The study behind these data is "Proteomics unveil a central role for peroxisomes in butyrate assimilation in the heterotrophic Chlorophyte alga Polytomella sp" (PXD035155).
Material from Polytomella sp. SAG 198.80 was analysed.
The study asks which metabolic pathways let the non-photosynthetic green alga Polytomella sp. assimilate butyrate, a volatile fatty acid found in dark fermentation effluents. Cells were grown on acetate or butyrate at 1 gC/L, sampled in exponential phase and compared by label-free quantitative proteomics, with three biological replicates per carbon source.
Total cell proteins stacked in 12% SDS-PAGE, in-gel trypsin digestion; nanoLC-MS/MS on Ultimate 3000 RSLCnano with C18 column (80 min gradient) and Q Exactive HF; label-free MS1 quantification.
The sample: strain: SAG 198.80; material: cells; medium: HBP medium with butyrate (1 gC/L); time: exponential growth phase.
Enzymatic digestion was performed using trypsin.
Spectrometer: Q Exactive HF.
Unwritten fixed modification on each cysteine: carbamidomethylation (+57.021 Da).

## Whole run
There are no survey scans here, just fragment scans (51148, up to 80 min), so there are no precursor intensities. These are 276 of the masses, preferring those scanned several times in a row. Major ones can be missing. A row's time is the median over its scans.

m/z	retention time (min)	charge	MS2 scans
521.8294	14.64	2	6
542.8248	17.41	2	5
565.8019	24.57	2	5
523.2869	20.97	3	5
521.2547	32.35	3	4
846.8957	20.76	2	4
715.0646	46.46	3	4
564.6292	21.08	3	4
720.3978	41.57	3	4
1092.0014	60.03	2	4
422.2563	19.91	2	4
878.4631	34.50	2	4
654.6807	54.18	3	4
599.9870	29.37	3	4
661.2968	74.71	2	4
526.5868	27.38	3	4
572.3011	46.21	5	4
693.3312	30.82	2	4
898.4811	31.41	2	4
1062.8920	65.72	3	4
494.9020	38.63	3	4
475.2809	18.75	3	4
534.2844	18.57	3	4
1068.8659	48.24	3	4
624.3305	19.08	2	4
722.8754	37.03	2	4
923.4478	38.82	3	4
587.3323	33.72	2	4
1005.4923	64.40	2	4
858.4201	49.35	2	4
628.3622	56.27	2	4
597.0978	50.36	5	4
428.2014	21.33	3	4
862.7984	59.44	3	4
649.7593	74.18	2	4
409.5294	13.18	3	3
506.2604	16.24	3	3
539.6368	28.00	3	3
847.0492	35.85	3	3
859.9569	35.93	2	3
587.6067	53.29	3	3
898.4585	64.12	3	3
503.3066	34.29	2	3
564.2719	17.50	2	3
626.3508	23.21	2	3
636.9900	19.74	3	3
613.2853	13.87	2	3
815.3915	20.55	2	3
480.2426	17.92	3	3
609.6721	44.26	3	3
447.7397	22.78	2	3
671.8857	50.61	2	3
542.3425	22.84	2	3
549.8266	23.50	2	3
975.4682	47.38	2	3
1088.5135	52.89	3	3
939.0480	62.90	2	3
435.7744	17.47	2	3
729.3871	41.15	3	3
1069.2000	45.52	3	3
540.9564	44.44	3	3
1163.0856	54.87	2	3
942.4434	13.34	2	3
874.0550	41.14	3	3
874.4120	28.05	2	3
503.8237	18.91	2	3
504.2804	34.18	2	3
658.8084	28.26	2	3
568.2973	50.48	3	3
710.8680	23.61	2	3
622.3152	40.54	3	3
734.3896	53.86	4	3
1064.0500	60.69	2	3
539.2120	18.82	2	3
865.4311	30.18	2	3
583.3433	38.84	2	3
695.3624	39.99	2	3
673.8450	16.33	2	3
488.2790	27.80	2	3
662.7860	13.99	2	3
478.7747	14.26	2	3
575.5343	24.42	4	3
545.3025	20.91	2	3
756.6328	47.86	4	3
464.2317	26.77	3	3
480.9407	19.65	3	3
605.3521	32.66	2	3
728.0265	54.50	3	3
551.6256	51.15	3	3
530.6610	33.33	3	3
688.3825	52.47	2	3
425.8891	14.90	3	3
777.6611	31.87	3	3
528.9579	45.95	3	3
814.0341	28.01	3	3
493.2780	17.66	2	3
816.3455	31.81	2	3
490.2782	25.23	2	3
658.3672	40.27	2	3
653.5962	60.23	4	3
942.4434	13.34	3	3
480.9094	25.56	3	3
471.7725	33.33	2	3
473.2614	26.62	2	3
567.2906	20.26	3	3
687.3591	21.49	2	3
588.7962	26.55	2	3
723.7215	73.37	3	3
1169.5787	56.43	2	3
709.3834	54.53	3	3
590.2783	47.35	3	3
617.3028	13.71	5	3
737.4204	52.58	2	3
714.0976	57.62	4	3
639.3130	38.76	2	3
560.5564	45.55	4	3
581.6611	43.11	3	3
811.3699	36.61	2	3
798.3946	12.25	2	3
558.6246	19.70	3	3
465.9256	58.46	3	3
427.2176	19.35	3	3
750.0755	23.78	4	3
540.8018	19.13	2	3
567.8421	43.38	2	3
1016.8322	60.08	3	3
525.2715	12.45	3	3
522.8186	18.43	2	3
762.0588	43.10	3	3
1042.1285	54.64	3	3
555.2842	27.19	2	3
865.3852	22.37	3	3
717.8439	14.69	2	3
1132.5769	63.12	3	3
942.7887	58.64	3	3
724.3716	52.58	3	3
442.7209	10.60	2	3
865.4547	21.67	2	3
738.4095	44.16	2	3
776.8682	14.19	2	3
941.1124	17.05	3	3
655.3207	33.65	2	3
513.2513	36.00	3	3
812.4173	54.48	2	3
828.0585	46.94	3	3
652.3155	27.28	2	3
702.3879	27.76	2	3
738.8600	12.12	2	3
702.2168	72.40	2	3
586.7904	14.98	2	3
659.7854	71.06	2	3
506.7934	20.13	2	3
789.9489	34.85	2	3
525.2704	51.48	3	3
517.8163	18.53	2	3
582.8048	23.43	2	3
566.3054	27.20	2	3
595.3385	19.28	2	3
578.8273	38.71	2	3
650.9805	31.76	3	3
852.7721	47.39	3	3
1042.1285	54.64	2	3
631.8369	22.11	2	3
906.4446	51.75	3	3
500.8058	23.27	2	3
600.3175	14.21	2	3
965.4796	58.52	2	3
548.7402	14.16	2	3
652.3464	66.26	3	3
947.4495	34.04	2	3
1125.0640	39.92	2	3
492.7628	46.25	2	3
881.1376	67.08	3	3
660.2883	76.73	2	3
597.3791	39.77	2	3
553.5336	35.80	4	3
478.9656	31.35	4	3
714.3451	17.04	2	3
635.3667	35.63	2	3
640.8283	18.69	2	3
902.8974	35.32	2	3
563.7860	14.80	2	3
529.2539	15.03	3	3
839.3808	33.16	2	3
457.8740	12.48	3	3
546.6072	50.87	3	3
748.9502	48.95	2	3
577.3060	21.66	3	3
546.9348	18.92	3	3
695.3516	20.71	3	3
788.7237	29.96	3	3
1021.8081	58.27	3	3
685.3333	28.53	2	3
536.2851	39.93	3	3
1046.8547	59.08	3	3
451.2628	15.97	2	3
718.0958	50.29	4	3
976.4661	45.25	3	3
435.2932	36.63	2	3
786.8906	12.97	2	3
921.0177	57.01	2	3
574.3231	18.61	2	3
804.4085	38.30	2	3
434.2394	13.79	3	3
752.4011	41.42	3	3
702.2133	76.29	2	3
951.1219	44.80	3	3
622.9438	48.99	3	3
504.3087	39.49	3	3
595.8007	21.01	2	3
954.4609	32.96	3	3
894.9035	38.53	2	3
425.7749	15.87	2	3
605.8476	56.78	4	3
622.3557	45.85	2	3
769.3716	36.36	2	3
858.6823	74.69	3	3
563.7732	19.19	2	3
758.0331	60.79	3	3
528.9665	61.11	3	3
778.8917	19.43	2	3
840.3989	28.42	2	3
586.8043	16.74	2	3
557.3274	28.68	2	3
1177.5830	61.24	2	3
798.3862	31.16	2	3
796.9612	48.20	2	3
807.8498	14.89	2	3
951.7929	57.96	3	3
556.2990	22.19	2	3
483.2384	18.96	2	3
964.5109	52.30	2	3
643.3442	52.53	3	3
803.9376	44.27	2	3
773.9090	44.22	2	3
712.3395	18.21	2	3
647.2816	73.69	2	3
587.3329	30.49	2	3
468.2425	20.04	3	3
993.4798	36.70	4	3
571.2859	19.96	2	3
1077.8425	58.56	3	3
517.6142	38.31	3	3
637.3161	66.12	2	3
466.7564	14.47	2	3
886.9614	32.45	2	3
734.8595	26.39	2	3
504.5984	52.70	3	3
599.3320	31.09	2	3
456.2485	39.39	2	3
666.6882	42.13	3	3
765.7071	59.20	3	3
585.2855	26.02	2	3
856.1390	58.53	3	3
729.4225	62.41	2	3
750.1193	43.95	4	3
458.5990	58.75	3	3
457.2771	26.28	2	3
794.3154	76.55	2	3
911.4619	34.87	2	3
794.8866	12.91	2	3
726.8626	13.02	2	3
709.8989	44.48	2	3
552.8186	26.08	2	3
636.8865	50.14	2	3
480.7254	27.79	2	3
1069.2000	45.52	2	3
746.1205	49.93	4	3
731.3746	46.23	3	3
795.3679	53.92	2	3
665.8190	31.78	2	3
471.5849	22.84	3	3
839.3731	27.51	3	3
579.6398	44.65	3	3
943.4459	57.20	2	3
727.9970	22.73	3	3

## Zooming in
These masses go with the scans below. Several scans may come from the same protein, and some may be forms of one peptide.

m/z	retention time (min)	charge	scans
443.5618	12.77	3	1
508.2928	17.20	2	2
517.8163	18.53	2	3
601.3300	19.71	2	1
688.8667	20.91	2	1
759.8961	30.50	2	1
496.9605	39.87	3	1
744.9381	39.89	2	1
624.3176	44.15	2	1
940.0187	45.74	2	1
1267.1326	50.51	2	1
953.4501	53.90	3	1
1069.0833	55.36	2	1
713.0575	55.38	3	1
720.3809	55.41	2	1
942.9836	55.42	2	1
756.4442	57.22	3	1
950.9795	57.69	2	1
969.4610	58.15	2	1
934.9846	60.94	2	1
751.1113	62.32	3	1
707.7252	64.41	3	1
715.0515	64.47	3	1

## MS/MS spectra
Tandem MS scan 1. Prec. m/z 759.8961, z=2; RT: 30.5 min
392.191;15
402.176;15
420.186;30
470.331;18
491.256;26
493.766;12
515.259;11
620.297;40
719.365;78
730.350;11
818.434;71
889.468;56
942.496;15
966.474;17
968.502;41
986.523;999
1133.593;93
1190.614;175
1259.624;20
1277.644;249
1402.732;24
Ions assigned: y4 (491.256); y9++ (493.766); b6-H2O (515.259); y5 (620.297); y6 (719.365); y7 (818.434); y8 (889.468); y9 (986.523); y10 (1133.593); y11 (1190.614); y12-H2O (1259.624); y12 (1277.644)
Assignment: GAISGFPAVVETSQR
Certainty: 99%

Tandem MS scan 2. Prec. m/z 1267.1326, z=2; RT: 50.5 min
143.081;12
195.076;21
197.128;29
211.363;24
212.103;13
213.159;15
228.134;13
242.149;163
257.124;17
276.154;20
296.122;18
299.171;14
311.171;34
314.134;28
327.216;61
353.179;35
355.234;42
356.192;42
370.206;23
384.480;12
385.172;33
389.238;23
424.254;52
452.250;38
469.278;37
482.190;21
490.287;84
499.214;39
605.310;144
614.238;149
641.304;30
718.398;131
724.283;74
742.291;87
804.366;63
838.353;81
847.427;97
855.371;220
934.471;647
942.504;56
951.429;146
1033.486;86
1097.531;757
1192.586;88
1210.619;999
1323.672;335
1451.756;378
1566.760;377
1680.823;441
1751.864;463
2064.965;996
Ions assigned: b2 (143.081); int. NP (212.103); int. VL (213.159); int. LN (228.134); b3 (242.149); y2 (276.154); int. PSE-H2O (296.122); int. PSE (314.134); b4 (355.234); int. PSEA (385.172); y3 (389.238); int. VLNP (424.254); b5-NH3 (452.250); b5 (469.278); y4 (490.287); int. PSEAN (499.214); y5 (605.310); int. PSEAND (614.238); y6 (718.398); y7 (847.427); y8 (934.471); y9 (1097.531); y10 (1210.619); b13 (1323.672); y12 (1451.756); y13 (1566.760); y14 (1680.823); y15 (1751.864); y18 (2064.965)
Assignment: AAVLNPSEANDQILYSELDTLEK
Certainty: 99%

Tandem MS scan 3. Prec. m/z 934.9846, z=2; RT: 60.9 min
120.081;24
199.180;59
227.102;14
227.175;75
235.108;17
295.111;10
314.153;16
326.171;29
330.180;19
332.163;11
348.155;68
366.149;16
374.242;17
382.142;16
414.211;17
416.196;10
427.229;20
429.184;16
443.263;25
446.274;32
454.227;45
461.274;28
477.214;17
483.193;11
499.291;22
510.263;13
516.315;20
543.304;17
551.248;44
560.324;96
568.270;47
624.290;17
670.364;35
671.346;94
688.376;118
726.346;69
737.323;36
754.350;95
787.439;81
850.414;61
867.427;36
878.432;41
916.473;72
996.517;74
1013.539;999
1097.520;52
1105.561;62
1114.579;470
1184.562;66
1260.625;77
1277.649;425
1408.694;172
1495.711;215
Ions assigned: Imm-F (120.081); a2 (199.180); int. PE (227.102); b2 (227.175); int. FS (235.108); int. MY (295.111); int. PEV (326.171); int. FSM (366.149); b3 (374.242); int. SMY (382.142); int. NWL (414.211); int. QNW (429.184); b4-H2O (443.263); y3 (446.274); int. PEVQ (454.227); b4 (461.274); int. SMYT (483.193); y4 (560.324); int. PEVQN (568.270); y5-NH3 (671.346); y5 (688.376); int. PEVQNW (754.350); y6 (787.439); y14++ (878.432); y7 (916.473); y8-NH3 (996.517); y8 (1013.539); y9 (1114.579); y10-NH3 (1260.625); y10 (1277.649); y11 (1408.694); y12 (1495.711)
Assignment: LLFSMYTPEVQNWLK
Certainty: 99%

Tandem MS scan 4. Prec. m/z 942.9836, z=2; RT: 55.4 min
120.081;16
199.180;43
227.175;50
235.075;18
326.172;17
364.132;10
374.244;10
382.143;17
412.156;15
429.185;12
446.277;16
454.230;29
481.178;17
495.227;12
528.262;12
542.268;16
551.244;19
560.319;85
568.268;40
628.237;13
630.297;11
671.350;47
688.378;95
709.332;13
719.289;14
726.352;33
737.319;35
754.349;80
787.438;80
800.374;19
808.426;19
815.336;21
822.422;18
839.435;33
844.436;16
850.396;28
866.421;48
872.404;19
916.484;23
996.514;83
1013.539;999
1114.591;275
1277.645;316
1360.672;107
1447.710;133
Compared with scan 3, the neutral mass is about 16.00 Da heavier. Shared peaks include scan 3's y3, y4, y5, y6, y7, y8, y9 and y10.
Ions assigned: Imm-F (120.081); a2 (199.180); b2 (227.175); int. SM(+15.99) (235.075); int. PEV (326.172); int. FSM(+15.99)-H2O (364.132); b3 (374.244); int. FSM(+15.99) (382.143); int. M(+15.99)YT (412.156); int. QNW (429.185); y3 (446.277); int. PEVQ (454.230); int. LFSM(+15.99) (495.227); int. QNWL (542.268); y4 (560.319); int. PEVQN (568.268); y5-NH3 (671.350); y5 (688.378); int. PEVQNW (754.349); y6 (787.438); b7-CH4SO (808.426); y7 (916.484); y8-NH3 (996.514); y8 (1013.539); y9 (1114.591); y10 (1277.645)
Assignment: LLFSM(+15.99)YTPEVQNWLK
Certainty: 99%

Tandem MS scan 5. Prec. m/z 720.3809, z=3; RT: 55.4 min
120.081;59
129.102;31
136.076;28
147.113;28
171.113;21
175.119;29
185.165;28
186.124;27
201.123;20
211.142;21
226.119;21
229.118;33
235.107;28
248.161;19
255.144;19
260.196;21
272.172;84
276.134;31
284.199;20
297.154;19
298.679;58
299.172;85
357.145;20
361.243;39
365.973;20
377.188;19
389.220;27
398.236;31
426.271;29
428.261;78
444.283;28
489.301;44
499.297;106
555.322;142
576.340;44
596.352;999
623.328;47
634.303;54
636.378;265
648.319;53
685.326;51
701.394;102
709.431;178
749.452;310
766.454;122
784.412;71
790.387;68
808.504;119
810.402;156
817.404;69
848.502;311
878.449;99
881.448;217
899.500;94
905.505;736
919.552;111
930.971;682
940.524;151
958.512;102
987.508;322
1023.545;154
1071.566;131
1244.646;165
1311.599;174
Ions assigned: Imm-F (120.081); y1-H2O (129.102); y1 (147.113); b2 (171.113); y2 (248.161); b3 (299.172); y3 (361.243); int. IFQ (389.220); b4 (398.236); y4 (489.301); y5 (636.378); b7-H2O (685.326); y6 (749.452); y16++ (881.448); y8 (919.552); y19++ (1023.545); b11-H2O (1071.566); y11 (1244.646); b13 (1311.599)
Assignment: LGQVGTM(+15.99)LVSSEAVIFQLTK plus a sodium ion in place of a proton (+21.982 Da), site not determined
Certainty: 90%

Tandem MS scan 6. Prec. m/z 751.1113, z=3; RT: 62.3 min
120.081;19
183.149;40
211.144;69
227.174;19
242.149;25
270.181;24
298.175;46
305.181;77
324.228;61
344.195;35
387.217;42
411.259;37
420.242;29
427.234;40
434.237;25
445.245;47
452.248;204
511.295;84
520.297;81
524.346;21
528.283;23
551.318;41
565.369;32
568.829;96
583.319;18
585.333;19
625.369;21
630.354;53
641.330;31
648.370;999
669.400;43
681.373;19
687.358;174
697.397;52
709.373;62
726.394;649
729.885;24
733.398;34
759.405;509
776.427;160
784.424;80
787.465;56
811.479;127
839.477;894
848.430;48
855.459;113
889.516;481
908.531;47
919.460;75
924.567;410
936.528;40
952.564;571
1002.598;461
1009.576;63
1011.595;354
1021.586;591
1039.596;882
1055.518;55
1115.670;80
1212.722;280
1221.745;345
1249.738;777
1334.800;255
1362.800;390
Ions assigned: Imm-F (120.081); int. PL-CO (183.149); int. PL (211.144); int. LI (227.174); int. IQ (242.149); int. ISP (298.175); y3 (305.181); int. PLL (324.228); int. PVF (344.195); b3 (387.217); int. LISP (411.259); b7++ (420.242); y4-H2O (434.237); int. PVFT (445.245); y4 (452.248); b9-H2O++ (511.295); b9++ (520.297); y5 (551.318); int. PLLIQ (565.369); b10++ (568.829); b11++ (625.369); y6-H2O (630.354); y6 (648.370); b6-NH3 (709.373); b6 (726.394); y7-NH3 (759.405); y7 (776.427); a7 (811.479); b7 (839.477); y8 (889.516); a8 (924.567); b8 (952.564); y9 (1002.598); a9 (1011.595); b9-H2O (1021.586); b9 (1039.596); y10 (1115.670); y11 (1212.722); b11 (1249.738); b12 (1362.800)
Assignment: VMRPLELISPLLIQPVFTGK
Certainty: 99%

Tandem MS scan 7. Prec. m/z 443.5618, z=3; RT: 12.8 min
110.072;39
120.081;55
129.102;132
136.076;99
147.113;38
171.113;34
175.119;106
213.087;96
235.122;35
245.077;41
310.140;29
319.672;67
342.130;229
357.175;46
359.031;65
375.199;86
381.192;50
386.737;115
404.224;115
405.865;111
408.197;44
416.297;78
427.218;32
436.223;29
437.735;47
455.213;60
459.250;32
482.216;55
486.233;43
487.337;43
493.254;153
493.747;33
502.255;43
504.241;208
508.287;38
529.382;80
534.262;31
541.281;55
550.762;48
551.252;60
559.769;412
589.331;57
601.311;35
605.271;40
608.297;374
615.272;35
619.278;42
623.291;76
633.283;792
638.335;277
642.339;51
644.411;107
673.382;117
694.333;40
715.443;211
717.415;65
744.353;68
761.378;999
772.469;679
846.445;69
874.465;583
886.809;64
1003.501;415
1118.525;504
Ions assigned: y1 (175.119); int. PD (213.087); int. DE (245.077); int. PDE (342.130); y3 (375.199); y6++ (381.192); y10+++ (405.865); a4 (427.218); y7++ (437.735); b4 (455.213); y4-H2O (486.233); y8-H2O++ (493.254); y8-NH3++ (493.747); y8++ (502.255); y4 (504.241); y9-H2O++ (550.762); y9-NH3++ (551.252); y9++ (559.769); y10++ (608.297); y5-H2O (615.272); y5 (633.283); y6-NH3 (744.353); y6 (761.378); y7 (874.465); y8 (1003.501); y9 (1118.525)
Assignment: IPDELKEEAER
Certainty: 99%

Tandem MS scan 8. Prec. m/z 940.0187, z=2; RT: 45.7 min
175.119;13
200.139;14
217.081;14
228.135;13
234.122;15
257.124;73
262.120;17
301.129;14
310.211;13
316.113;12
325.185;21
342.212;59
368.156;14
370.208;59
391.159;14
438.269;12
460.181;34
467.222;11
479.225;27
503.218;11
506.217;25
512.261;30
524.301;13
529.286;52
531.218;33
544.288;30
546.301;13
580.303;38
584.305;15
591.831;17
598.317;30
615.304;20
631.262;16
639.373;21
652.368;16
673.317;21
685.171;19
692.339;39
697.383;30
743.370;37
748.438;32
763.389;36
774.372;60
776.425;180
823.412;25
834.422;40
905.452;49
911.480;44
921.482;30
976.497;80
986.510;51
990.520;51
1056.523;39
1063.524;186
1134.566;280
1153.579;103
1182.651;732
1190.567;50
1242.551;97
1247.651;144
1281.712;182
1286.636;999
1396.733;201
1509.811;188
Ions assigned: b3 (257.124); int. PVL (310.211); a4 (342.212); int. TEH (368.156); b4 (370.208); int. VTEH (467.222); int. TEHY (531.218); y4 (544.288); b6-H2O (580.303); y10++ (591.831); b6 (598.317); int. PVLVTE (639.373); y5 (673.317); b7 (697.383); y6 (774.372); b8-H2O (776.425); y10 (1182.651); y11 (1281.712); y12 (1396.733); y13 (1509.811)
Assignment: AANILDVPVLVTEHYPK
Certainty: 99%

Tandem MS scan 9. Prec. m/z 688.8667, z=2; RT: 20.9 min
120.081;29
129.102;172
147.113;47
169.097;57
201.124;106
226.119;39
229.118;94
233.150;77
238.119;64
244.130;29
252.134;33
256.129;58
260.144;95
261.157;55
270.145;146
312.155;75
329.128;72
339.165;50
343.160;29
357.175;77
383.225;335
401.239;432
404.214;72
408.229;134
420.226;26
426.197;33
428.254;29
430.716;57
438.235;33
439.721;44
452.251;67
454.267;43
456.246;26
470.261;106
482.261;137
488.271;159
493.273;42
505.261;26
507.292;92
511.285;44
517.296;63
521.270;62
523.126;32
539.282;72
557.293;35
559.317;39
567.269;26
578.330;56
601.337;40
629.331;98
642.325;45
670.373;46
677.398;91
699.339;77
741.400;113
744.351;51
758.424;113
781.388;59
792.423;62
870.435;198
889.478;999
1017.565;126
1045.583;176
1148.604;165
Ions assigned: Imm-F (120.081); y1-H2O (129.102); y1 (147.113); a2 (201.124); b2 (229.118); y2-NH3 (244.130); y2 (261.157); int. PDV (312.155); y3 (408.229); int. PDVAV (482.261); y4 (507.292); y5 (578.330); int. PDVAVF (629.331); y6 (677.398); b7-H2O (781.388); y7 (792.423); b8 (870.435); y8 (889.478); y9 (1017.565); y10 (1148.604)
Assignment: EVMKPDVAVFNK
Certainty: 99%
Likely co-fragmented peptide: CPASTVQILGAEK, charge 2, m/z 687.36; its peaks: b3 (329.128); y4 (404.214); y5 (517.296); y10 (1045.583)

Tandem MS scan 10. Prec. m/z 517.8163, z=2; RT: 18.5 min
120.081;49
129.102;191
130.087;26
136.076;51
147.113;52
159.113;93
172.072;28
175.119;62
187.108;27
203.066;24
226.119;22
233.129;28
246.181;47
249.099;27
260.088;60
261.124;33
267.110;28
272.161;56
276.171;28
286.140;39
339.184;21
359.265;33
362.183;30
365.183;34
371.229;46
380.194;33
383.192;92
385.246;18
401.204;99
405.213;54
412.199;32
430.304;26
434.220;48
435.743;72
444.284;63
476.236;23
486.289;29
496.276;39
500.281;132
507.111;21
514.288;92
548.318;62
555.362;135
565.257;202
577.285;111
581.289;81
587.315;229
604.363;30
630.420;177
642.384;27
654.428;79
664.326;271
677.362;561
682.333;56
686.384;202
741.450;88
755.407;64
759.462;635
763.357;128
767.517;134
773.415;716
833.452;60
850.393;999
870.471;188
Ions assigned: Imm-F (120.081); y1-H2O (129.102); y1-NH3 (130.087); y1 (147.113); y2 (246.181); int. ISA (272.161); b2 (276.171); y3 (359.265); y7-H2O++ (371.229); int. ISAL (385.246); int. EISA (401.204); b3 (405.213); y4 (430.304); y8++ (444.284); b5-H2O (587.315); y6 (630.420); y7-H2O (741.450); y7 (759.462)
Assignment: FKEISALVK
Certainty: 99%

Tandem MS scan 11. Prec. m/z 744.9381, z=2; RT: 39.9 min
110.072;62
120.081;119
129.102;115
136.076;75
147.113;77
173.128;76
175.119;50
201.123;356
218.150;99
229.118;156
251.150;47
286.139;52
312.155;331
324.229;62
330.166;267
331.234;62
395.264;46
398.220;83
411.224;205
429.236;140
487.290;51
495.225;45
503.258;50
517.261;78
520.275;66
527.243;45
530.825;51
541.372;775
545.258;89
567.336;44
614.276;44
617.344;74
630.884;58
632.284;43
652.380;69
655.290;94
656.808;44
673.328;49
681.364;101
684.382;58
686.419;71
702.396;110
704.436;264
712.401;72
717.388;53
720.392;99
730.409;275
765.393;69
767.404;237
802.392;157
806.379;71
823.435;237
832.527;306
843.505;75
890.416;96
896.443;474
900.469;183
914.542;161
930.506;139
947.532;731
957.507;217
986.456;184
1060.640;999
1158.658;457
Ions assigned: y1-H2O (129.102); Imm-Y (136.076); y1 (147.113); a2 (201.123); y2 (218.150); b2 (229.118); b3-H2O (312.155); int. PLL (324.229); b3 (330.166); y3 (331.234); int. PLLA (395.264); b4-H2O (411.224); b4 (429.236); int. YPLL (487.290); int. LDKY (520.275); y9++ (530.825); y5 (541.372); y11++ (630.884); y6 (704.436); y7 (832.527); b8-H2O (930.506); y9 (1060.640)
Assignment: DITVLDKYPLLAK
Certainty: 99%

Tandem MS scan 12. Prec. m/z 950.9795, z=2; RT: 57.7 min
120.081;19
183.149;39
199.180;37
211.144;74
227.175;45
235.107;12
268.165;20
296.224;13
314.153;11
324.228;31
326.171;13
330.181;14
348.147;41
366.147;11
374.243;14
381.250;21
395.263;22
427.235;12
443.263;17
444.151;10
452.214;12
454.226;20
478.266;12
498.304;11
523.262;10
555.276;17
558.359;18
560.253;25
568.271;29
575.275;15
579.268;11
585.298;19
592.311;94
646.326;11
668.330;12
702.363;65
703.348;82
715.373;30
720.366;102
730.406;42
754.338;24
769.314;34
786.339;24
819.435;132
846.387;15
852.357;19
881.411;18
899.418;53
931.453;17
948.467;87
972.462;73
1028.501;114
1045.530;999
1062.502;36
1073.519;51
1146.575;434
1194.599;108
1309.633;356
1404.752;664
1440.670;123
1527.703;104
Compared with scan 3, this peptide measures about 31.99 Da heavier. Recurring here: that scan's b2 and b3. Shifted by that mass: scan 3's y3 to 478.266, y5 to 720.366, y6 to 819.435, y7 to 948.467, y8 to 1045.530.
Ions assigned: Imm-F (120.081); a2 (199.180); b2 (227.175); int. FS (235.107); int. PEV (326.171); int. FSM (366.147); b3 (374.243); b4-H2O (443.263); int. PEVQ (454.226); y3 (478.266); y8++ (523.262); int. PEVQN (568.271); y4-NH3 (575.275); b5 (592.311); y10-H2O++ (646.326); y5-NH3 (703.348); y5 (720.366); int. PEVQNW(+31.99) (786.339); y6 (819.435); y7-NH3 (931.453); y7 (948.467); y8-NH3 (1028.501); y8 (1045.530); y9 (1146.575); b11 (1309.633); y11 (1440.670); y12 (1527.703)
Assignment: LLFSMYTPEVQNW(+31.99)LK
Certainty: 90%

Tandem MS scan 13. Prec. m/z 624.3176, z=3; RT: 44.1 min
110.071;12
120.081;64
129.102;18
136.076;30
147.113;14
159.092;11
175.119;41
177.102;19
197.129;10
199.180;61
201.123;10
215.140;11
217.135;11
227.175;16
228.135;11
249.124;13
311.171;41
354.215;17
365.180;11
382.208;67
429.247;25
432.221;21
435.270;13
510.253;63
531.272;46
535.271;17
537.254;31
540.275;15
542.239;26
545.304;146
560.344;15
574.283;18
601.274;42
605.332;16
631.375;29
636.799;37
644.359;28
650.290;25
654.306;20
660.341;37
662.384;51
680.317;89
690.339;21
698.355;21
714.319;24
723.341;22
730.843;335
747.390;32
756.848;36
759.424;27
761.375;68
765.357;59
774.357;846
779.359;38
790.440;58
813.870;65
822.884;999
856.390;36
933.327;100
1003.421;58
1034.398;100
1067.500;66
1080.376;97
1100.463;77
Ions assigned: Imm-F (120.081); y1 (175.119); a2 (199.180); b2 (227.175); y3 (432.221); y4 (545.304); y10++ (636.799); y11++ (680.317); y12++ (730.843); y13-H2O++ (765.357); y13++ (774.357); y14++ (822.884)
Assignment: LLPSTSALFVCDIQER + a sodium ion in place of a proton (+21.982 Da) (site open)
Certainty: 90%

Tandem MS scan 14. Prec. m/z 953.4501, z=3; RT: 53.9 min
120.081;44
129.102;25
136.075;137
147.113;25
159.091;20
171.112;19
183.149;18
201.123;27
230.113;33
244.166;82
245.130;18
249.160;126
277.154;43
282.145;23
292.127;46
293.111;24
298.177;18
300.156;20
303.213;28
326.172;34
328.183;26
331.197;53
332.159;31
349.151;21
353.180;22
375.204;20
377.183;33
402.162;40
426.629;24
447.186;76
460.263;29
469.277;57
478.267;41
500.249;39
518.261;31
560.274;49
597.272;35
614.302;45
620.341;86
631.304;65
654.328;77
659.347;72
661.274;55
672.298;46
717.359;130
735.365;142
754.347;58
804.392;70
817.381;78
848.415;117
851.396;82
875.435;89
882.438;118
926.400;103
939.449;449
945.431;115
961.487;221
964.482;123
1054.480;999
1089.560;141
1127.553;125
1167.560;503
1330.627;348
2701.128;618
Ions assigned: Imm-F (120.081); y1-H2O (129.102); Imm-Y (136.075); y1 (147.113); int. LS (201.123); y2 (244.166); a2 (249.160); b2 (277.154); int. GAY (292.127); y3 (331.197); int. FSP (332.159); int. GGAY (349.151); int. AAFS (377.183); int. SENA (402.162); y4 (478.267); y6 (620.341); b6-NH3 (661.274); y7-H2O (717.359); y7 (735.365); y8 (882.438); y9 (939.449); y10 (1054.480); y11 (1167.560); y12 (1330.627)
Assignment: YLSENADKGAFFGGAYLDGFDAAFSPK
Certainty: 90%

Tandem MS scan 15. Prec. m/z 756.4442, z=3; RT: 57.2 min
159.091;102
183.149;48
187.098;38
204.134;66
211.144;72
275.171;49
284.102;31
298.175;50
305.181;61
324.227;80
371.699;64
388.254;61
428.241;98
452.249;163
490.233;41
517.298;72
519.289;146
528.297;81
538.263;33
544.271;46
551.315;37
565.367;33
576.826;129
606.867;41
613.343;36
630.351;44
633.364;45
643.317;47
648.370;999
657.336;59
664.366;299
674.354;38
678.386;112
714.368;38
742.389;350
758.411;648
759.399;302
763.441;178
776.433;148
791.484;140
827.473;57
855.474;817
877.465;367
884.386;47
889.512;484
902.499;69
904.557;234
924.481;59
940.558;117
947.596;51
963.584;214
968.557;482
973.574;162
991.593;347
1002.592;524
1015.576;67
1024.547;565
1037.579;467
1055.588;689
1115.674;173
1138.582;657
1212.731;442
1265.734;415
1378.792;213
Compared with scan 6, the neutral mass is about 16.00 Da heavier. Recurring here: scan 6's y4, y5, y6, y7, y8, y9, y10 and y11. Moved by the same mass, divided by the ion's charge: that scan's b6 to 742.389, b7 to 855.474, b7++ to 428.241, b8 to 968.557, b9 to 1055.588.
Ions assigned: int. PL-CO (183.149); y2 (204.134); int. PL (211.144); b5-H2O++ (298.175); y3 (305.181); int. PLL (324.227); b6++ (371.699); b7++ (428.241); y4 (452.249); b9-H2O++ (519.289); b9++ (528.297); y5 (551.315); int. PLLIQ (565.367); b10++ (576.826); y11++ (606.867); b5 (613.343); y6-H2O (630.351); b11++ (633.364); y6 (648.370); b6 (742.389); y7-H2O (758.411); y7-NH3 (759.399); y7 (776.433); a7 (827.473); b7 (855.474); y8 (889.512); b8-CH4SO (904.557); a8 (940.558); b8 (968.557); b9-CH4SO (991.593); y9 (1002.592); b9-H2O (1037.579); b9 (1055.588); y10 (1115.674); y11 (1212.731); b11 (1265.734)
Assignment: VM(+15.99)RPLELISPLLIQPVFTGK
Certainty: 99%

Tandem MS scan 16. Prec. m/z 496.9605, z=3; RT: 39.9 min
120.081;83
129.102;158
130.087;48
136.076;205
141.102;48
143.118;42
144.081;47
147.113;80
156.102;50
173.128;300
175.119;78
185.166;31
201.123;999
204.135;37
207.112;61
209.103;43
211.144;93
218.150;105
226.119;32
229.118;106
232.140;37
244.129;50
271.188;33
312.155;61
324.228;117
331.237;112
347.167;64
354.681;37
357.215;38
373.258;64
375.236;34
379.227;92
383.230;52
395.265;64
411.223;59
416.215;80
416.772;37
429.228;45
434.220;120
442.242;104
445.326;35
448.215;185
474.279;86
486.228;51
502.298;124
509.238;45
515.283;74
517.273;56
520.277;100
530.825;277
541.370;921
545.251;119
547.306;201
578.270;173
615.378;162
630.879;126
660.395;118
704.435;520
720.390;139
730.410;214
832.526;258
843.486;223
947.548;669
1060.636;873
The same neutral mass as scan 11, in a different charge state and at about the same time. Shared peaks include that scan's y2, y3, y5, y6, y7, y9, y9++ and y11++.
Ions assigned: y1-H2O (129.102); y1-NH3 (130.087); Imm-Y (136.076); y1 (147.113); a2 (201.123); int. PL (211.144); y2 (218.150); b2 (229.118); int. DK (244.129); y5++ (271.188); b3-H2O (312.155); int. PLL (324.228); y3 (331.237); int. LDK (357.215); int. PLLA (395.265); b4-H2O (411.223); y7++ (416.772); b4 (429.228); y8++ (474.279); int. KYPL (502.298); int. LDKY (520.277); y9++ (530.825); y5 (541.370); y11++ (630.879); y6 (704.435); y7 (832.526); y8 (947.548); y9 (1060.636)
Assignment: DITVLDKYPLLAK
Certainty: 99%

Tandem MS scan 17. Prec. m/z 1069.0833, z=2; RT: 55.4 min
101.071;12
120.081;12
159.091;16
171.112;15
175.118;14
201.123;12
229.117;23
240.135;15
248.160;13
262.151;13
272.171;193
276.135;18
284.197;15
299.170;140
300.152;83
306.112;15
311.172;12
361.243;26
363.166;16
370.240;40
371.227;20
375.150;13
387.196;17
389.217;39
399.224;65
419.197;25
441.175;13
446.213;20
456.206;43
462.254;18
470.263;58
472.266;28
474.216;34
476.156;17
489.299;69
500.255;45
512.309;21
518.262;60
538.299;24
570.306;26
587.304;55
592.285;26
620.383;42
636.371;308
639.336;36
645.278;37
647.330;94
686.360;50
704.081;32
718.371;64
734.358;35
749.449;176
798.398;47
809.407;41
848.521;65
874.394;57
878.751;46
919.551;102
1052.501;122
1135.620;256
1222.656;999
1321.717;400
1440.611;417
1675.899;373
Relative to scan 5, this peptide measures about 21.97 Da lighter. Shared peaks include scan 5's b2, b3, y2, y3, y4, y5, y6 and y8. Shifted by that mass: scan 5's y11 to 1222.656.
Ions assigned: Imm-Q (101.071); Imm-F (120.081); b2 (171.112); y2 (248.160); int. FQ (276.135); int. AVI (284.197); b3 (299.170); int. EAV (300.152); int. GTM(+15.99) (306.112); y3 (361.243); int. SSEA (375.150); int. IFQ (389.217); y4-NH3 (472.266); y4 (489.299); b6-H2O (538.299); y5 (636.371); y6 (749.449); b8-H2O (798.398); y7 (848.521); y8 (919.551); y10 (1135.620); y11 (1222.656); y12 (1321.717)
Assignment: LGQVGTM(+15.99)LVSSEAVIFQLTK
Certainty: 99%

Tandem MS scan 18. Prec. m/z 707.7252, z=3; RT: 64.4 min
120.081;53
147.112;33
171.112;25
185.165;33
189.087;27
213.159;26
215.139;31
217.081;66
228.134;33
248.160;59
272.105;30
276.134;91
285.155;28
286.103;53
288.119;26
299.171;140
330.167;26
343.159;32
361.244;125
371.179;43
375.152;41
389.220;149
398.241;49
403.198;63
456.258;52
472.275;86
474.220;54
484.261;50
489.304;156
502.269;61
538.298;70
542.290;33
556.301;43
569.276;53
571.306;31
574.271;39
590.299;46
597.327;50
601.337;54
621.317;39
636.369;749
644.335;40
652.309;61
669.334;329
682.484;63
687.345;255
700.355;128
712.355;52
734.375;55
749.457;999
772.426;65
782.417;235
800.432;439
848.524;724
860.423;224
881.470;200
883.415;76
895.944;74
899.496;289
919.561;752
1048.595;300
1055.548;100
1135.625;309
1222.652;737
Relative to scan 17, the neutral mass is about 16.00 Da lighter. The peaks in common include scan 17's y3, y4, y5, y6, y7, y8, y10 and y11.
Ions assigned: Imm-F (120.081); y1 (147.112); b2 (171.112); int. LV-CO (185.165); int. SE-CO (189.087); int. LV (213.159); int. LT (215.139); int. SE (217.081); int. QV (228.134); y2 (248.160); int. FQ (276.134); int. GQV (285.155); int. SEA (288.119); b3 (299.171); y3 (361.244); int. SSEA (375.152); int. IFQ (389.220); b4 (398.241); int. GTML (403.198); y4-NH3 (472.275); y4 (489.304); b6-H2O (538.298); b6 (556.301); y5 (636.369); b7-H2O (669.334); b7 (687.345); y6 (749.457); b8-H2O (782.417); b8 (800.432); y7 (848.524); b9 (899.496); y8 (919.561); y9 (1048.595); b11-H2O (1055.548); y10 (1135.625); y11 (1222.652)
Assignment: LGQVGTMLVSSEAVIFQLTK
Certainty: 99%

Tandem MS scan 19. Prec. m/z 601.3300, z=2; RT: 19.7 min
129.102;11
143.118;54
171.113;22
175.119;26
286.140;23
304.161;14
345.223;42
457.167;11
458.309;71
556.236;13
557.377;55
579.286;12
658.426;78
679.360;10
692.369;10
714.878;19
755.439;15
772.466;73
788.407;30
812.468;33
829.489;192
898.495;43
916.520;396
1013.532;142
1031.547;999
Ions assigned: a2 (143.118); b2 (171.113); y1 (175.119); b3 (286.140); y3 (345.223); y4 (458.309); y5 (557.377); y6 (658.426); y7-NH3 (755.439); y7 (772.466); y8-NH3 (812.468); y8 (829.489); y9 (916.520); y10-H2O (1013.532); y10 (1031.547)
Assignment: AVDSGNTVIGLR
Certainty: 99%

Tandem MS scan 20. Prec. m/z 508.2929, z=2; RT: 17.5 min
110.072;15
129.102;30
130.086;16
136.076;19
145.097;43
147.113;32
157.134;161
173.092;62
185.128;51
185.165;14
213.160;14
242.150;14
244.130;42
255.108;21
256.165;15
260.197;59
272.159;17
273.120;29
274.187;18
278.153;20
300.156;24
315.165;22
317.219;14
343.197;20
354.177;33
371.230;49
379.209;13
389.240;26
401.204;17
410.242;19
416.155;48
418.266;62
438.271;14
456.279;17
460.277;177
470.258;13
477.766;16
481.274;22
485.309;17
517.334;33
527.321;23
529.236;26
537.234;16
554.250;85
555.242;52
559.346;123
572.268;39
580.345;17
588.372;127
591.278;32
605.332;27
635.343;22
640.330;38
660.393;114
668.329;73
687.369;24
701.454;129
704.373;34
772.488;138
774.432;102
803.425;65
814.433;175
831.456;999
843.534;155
Ions assigned: y1-H2O (129.102); y1-NH3 (130.086); y1 (147.113); a2 (157.134); b2 (185.128); b3 (242.150); int. GNT-H2O (255.108); y2 (260.197); int. TVA (272.159); int. GNT (273.120); int. VAE (300.156); int. NTV (315.165); y3-H2O (371.230); y7-NH3++ (379.209); y3 (389.240); int. TVAE (401.204); y4 (460.277); y5 (559.346); y6 (660.393); y7 (774.432); y8-NH3 (814.433); y8 (831.456)
Assignment: ALGNTVAELK
Certainty: 99%

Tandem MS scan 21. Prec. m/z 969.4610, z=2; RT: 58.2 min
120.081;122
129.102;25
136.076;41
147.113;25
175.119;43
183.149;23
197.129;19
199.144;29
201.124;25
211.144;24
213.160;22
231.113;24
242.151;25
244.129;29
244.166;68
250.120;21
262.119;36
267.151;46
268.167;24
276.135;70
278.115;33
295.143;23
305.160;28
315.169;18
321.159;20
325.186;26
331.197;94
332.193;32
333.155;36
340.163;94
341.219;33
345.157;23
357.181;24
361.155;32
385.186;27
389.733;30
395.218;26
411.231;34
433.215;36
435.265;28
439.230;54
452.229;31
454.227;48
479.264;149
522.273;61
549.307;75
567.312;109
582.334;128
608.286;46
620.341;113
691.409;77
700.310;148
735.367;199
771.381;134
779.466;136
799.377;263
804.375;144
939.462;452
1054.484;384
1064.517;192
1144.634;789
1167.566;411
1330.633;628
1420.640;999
Compared with scan 14, this peptide measures about 920.42 Da lighter. Shared peaks include that scan's y2, y3, y6, y7, y9, y10, y11 and y12.
Ions assigned: Imm-F (120.081); y1-H2O (129.102); Imm-Y (136.076); y1 (147.113); y2 (244.166); int. FGG (262.119); b3 (276.135); y3 (331.197); int. FGGA (333.155); y5 (549.307); b7 (608.286); y6 (620.341); y7 (735.367); y9 (939.462); y10 (1054.484); y11 (1167.566); y12 (1330.633)
Assignment: GAFFGGAYLDGFDAAFSPK
Certainty: 99%

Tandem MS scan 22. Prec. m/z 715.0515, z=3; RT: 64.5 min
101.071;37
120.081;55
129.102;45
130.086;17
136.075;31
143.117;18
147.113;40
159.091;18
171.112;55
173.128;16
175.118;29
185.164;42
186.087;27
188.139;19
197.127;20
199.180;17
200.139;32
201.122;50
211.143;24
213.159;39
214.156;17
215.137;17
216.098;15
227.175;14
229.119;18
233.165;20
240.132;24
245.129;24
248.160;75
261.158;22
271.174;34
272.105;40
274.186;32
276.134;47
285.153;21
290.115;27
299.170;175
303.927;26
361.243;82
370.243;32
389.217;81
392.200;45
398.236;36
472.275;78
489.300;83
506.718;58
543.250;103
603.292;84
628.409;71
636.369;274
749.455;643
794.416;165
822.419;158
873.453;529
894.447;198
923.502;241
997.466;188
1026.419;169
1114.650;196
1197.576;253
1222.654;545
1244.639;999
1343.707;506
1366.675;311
Compared with scan 5, this peptide measures about 15.99 Da lighter. Shared peaks include that scan's b4, y1, y2, y3, y4, y5, y6 and y11. Shifted by that mass, divided by the ion's charge: that scan's y16++ to 873.453.
Ions assigned: Imm-Q (101.071); Imm-F (120.081); y1-H2O (129.102); y1-NH3 (130.086); a2 (143.117); y1 (147.113); b2 (171.112); int. LV-CO (185.164); int. GQ (186.087); int. LT-H2O (197.127); int. LV (213.159); int. LT (215.137); int. IF-CO (233.165); int. ML (245.129); y2 (248.160); int. IF (261.158); a3 (271.174); int. GTM-H2O (272.105); int. FQ (276.134); int. GQV (285.153); int. GTM (290.115); b3 (299.170); y3 (361.243); a4 (370.243); int. IFQ (389.217); b4 (398.236); y4-NH3 (472.275); y4 (489.300); y5 (636.369); y6 (749.455); y14++ (794.416); y16++ (873.453); y11 (1244.639); y12 (1343.707)
Assignment: LGQVGTMLVSSEAVIFQLTK with a sodium ion in place of a proton (+21.982 Da) (unlocalised)
Certainty: 90%

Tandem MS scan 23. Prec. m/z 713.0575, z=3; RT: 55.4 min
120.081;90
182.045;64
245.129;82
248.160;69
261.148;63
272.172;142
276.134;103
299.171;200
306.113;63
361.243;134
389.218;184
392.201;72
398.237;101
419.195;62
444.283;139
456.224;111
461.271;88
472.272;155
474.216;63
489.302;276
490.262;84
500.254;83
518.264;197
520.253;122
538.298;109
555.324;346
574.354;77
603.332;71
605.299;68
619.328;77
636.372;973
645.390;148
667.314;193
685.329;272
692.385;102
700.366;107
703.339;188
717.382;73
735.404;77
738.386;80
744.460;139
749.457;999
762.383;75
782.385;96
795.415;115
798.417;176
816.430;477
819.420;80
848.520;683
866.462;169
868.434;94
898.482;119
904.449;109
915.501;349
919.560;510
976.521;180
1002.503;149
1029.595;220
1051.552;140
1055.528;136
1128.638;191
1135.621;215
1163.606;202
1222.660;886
The same neutral mass as scan 17, at another charge and at about the same time. Recurring here: that scan's y3, y4, y5, y6, y7, y8, y10 and y11.
Ions assigned: Imm-F (120.081); y2 (248.160); int. FQ (276.134); b3 (299.171); int. GTM(+15.99) (306.113); y3 (361.243); int. IFQ (389.218); b4 (398.237); int. GTM(+15.99)L (419.195); y4-NH3 (472.272); y4 (489.302); int. FQLT (490.262); b6-H2O (538.298); y11-NH3++ (603.332); y5 (636.372); b7-H2O (685.329); b7 (703.339); y6 (749.457); b8-H2O (798.417); b8 (816.430); y7 (848.520); b9-NH3 (898.482); b9 (915.501); y8 (919.560); y10 (1135.621); y11 (1222.660)
Assignment: LGQVGTM(+15.99)LVSSEAVIFQLTK
Certainty: 99%

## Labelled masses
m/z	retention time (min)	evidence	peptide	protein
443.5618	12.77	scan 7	IPDELKEEAER	Proteasome subunit alpha type-3 (A0A7S0YIX0)
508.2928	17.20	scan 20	ALGNTVAELK	Isochorismatase-like domain-containing protein (A0A7S0V9V2)
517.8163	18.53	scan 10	FKEISALVK	Isochorismatase-like domain-containing protein (A0A7S0V9V2)
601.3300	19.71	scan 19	AVDSGNTVIGLR	Proteasome subunit alpha type-3 (A0A7S0YIX0)
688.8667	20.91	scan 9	EVMKPDVAVFNK	Isochorismatase-like domain-containing protein (A0A7S0V9V2)
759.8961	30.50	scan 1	GAISGFPAVVETSQR	Isochorismatase-like domain-containing protein (A0A7S0V9V2)
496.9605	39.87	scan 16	DITVLDKYPLLAK	GST C-terminal domain-containing protein (A0A7S0UPD7)
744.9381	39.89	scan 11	DITVLDKYPLLAK	GST C-terminal domain-containing protein (A0A7S0UPD7)
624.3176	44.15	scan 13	LLPSTSALFVCDIQER and a sodium ion in place of a proton (+21.982 Da), position not fixed by the fragments	Isochorismatase-like domain-containing protein (A0A7S0V9V2)
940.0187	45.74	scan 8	AANILDVPVLVTEHYPK	Isochorismatase-like domain-containing protein (A0A7S0V9V2)
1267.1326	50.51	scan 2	AAVLNPSEANDQILYSELDTLEK	GST C-terminal domain-containing protein (A0A7S0UPD7)
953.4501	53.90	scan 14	YLSENADKGAFFGGAYLDGFDAAFSPK	GST C-terminal domain-containing protein (A0A7S0UPD7)
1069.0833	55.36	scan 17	LGQVGTM(+15.99)LVSSEAVIFQLTK	Isochorismatase-like domain-containing protein (A0A7S0V9V2)
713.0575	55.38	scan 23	LGQVGTM(+15.99)LVSSEAVIFQLTK	Isochorismatase-like domain-containing protein (A0A7S0V9V2)
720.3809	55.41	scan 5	LGQVGTM(+15.99)LVSSEAVIFQLTK, carrying a sodium ion in place of a proton (+21.982 Da) at an undetermined site	Isochorismatase-like domain-containing protein (A0A7S0V9V2)
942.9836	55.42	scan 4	LLFSM(+15.99)YTPEVQNWLK	Isochorismatase-like domain-containing protein (A0A7S0V9V2)
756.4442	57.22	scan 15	VM(+15.99)RPLELISPLLIQPVFTGK	Peroxisomal membrane protein 11C (A0A7S0US10)
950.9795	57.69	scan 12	LLFSMYTPEVQNW(+31.99)LK	Isochorismatase-like domain-containing protein (A0A7S0V9V2)
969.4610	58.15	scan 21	GAFFGGAYLDGFDAAFSPK	GST C-terminal domain-containing protein (A0A7S0UPD7)
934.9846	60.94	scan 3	LLFSMYTPEVQNWLK	Isochorismatase-like domain-containing protein (A0A7S0V9V2)
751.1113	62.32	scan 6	VMRPLELISPLLIQPVFTGK	Peroxisomal membrane protein 11C (A0A7S0US10)
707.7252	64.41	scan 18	LGQVGTMLVSSEAVIFQLTK	Isochorismatase-like domain-containing protein (A0A7S0V9V2)
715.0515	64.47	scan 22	LGQVGTMLVSSEAVIFQLTK with a sodium ion in place of a proton (+21.982 Da); the site is not settled	Isochorismatase-like domain-containing protein (A0A7S0V9V2)

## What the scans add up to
- Scans 1, 3, 4, 5, 8, 9, 10, 12, 13, 17, 18, 20, 22 and 23: 8 peptides of Isochorismatase-like domain-containing protein (PPAR00522_LOCUS15219, A0A7S0V9V2, Polytomella parva). These scans cover residues 12-27, 30-44, 48-101, 156-175 and 182-190 of its 202 residues.
- Scans 2, 11, 14, 16 and 21: 4 peptides of GST C-terminal domain-containing protein (PPAR00522_LOCUS1047, A0A7S0UPD7, Polytomella parva). These scans cover residues 146-195 and 208-220 of its 257 residues.
- Scans 7 and 19: 2 peptides of Proteasome subunit alpha type-3 (PPAR00522_LOCUS13805, A0A7S0YIX0, Polytomella parva). These scans cover residues 30-41 and 228-238 of its 251 residues.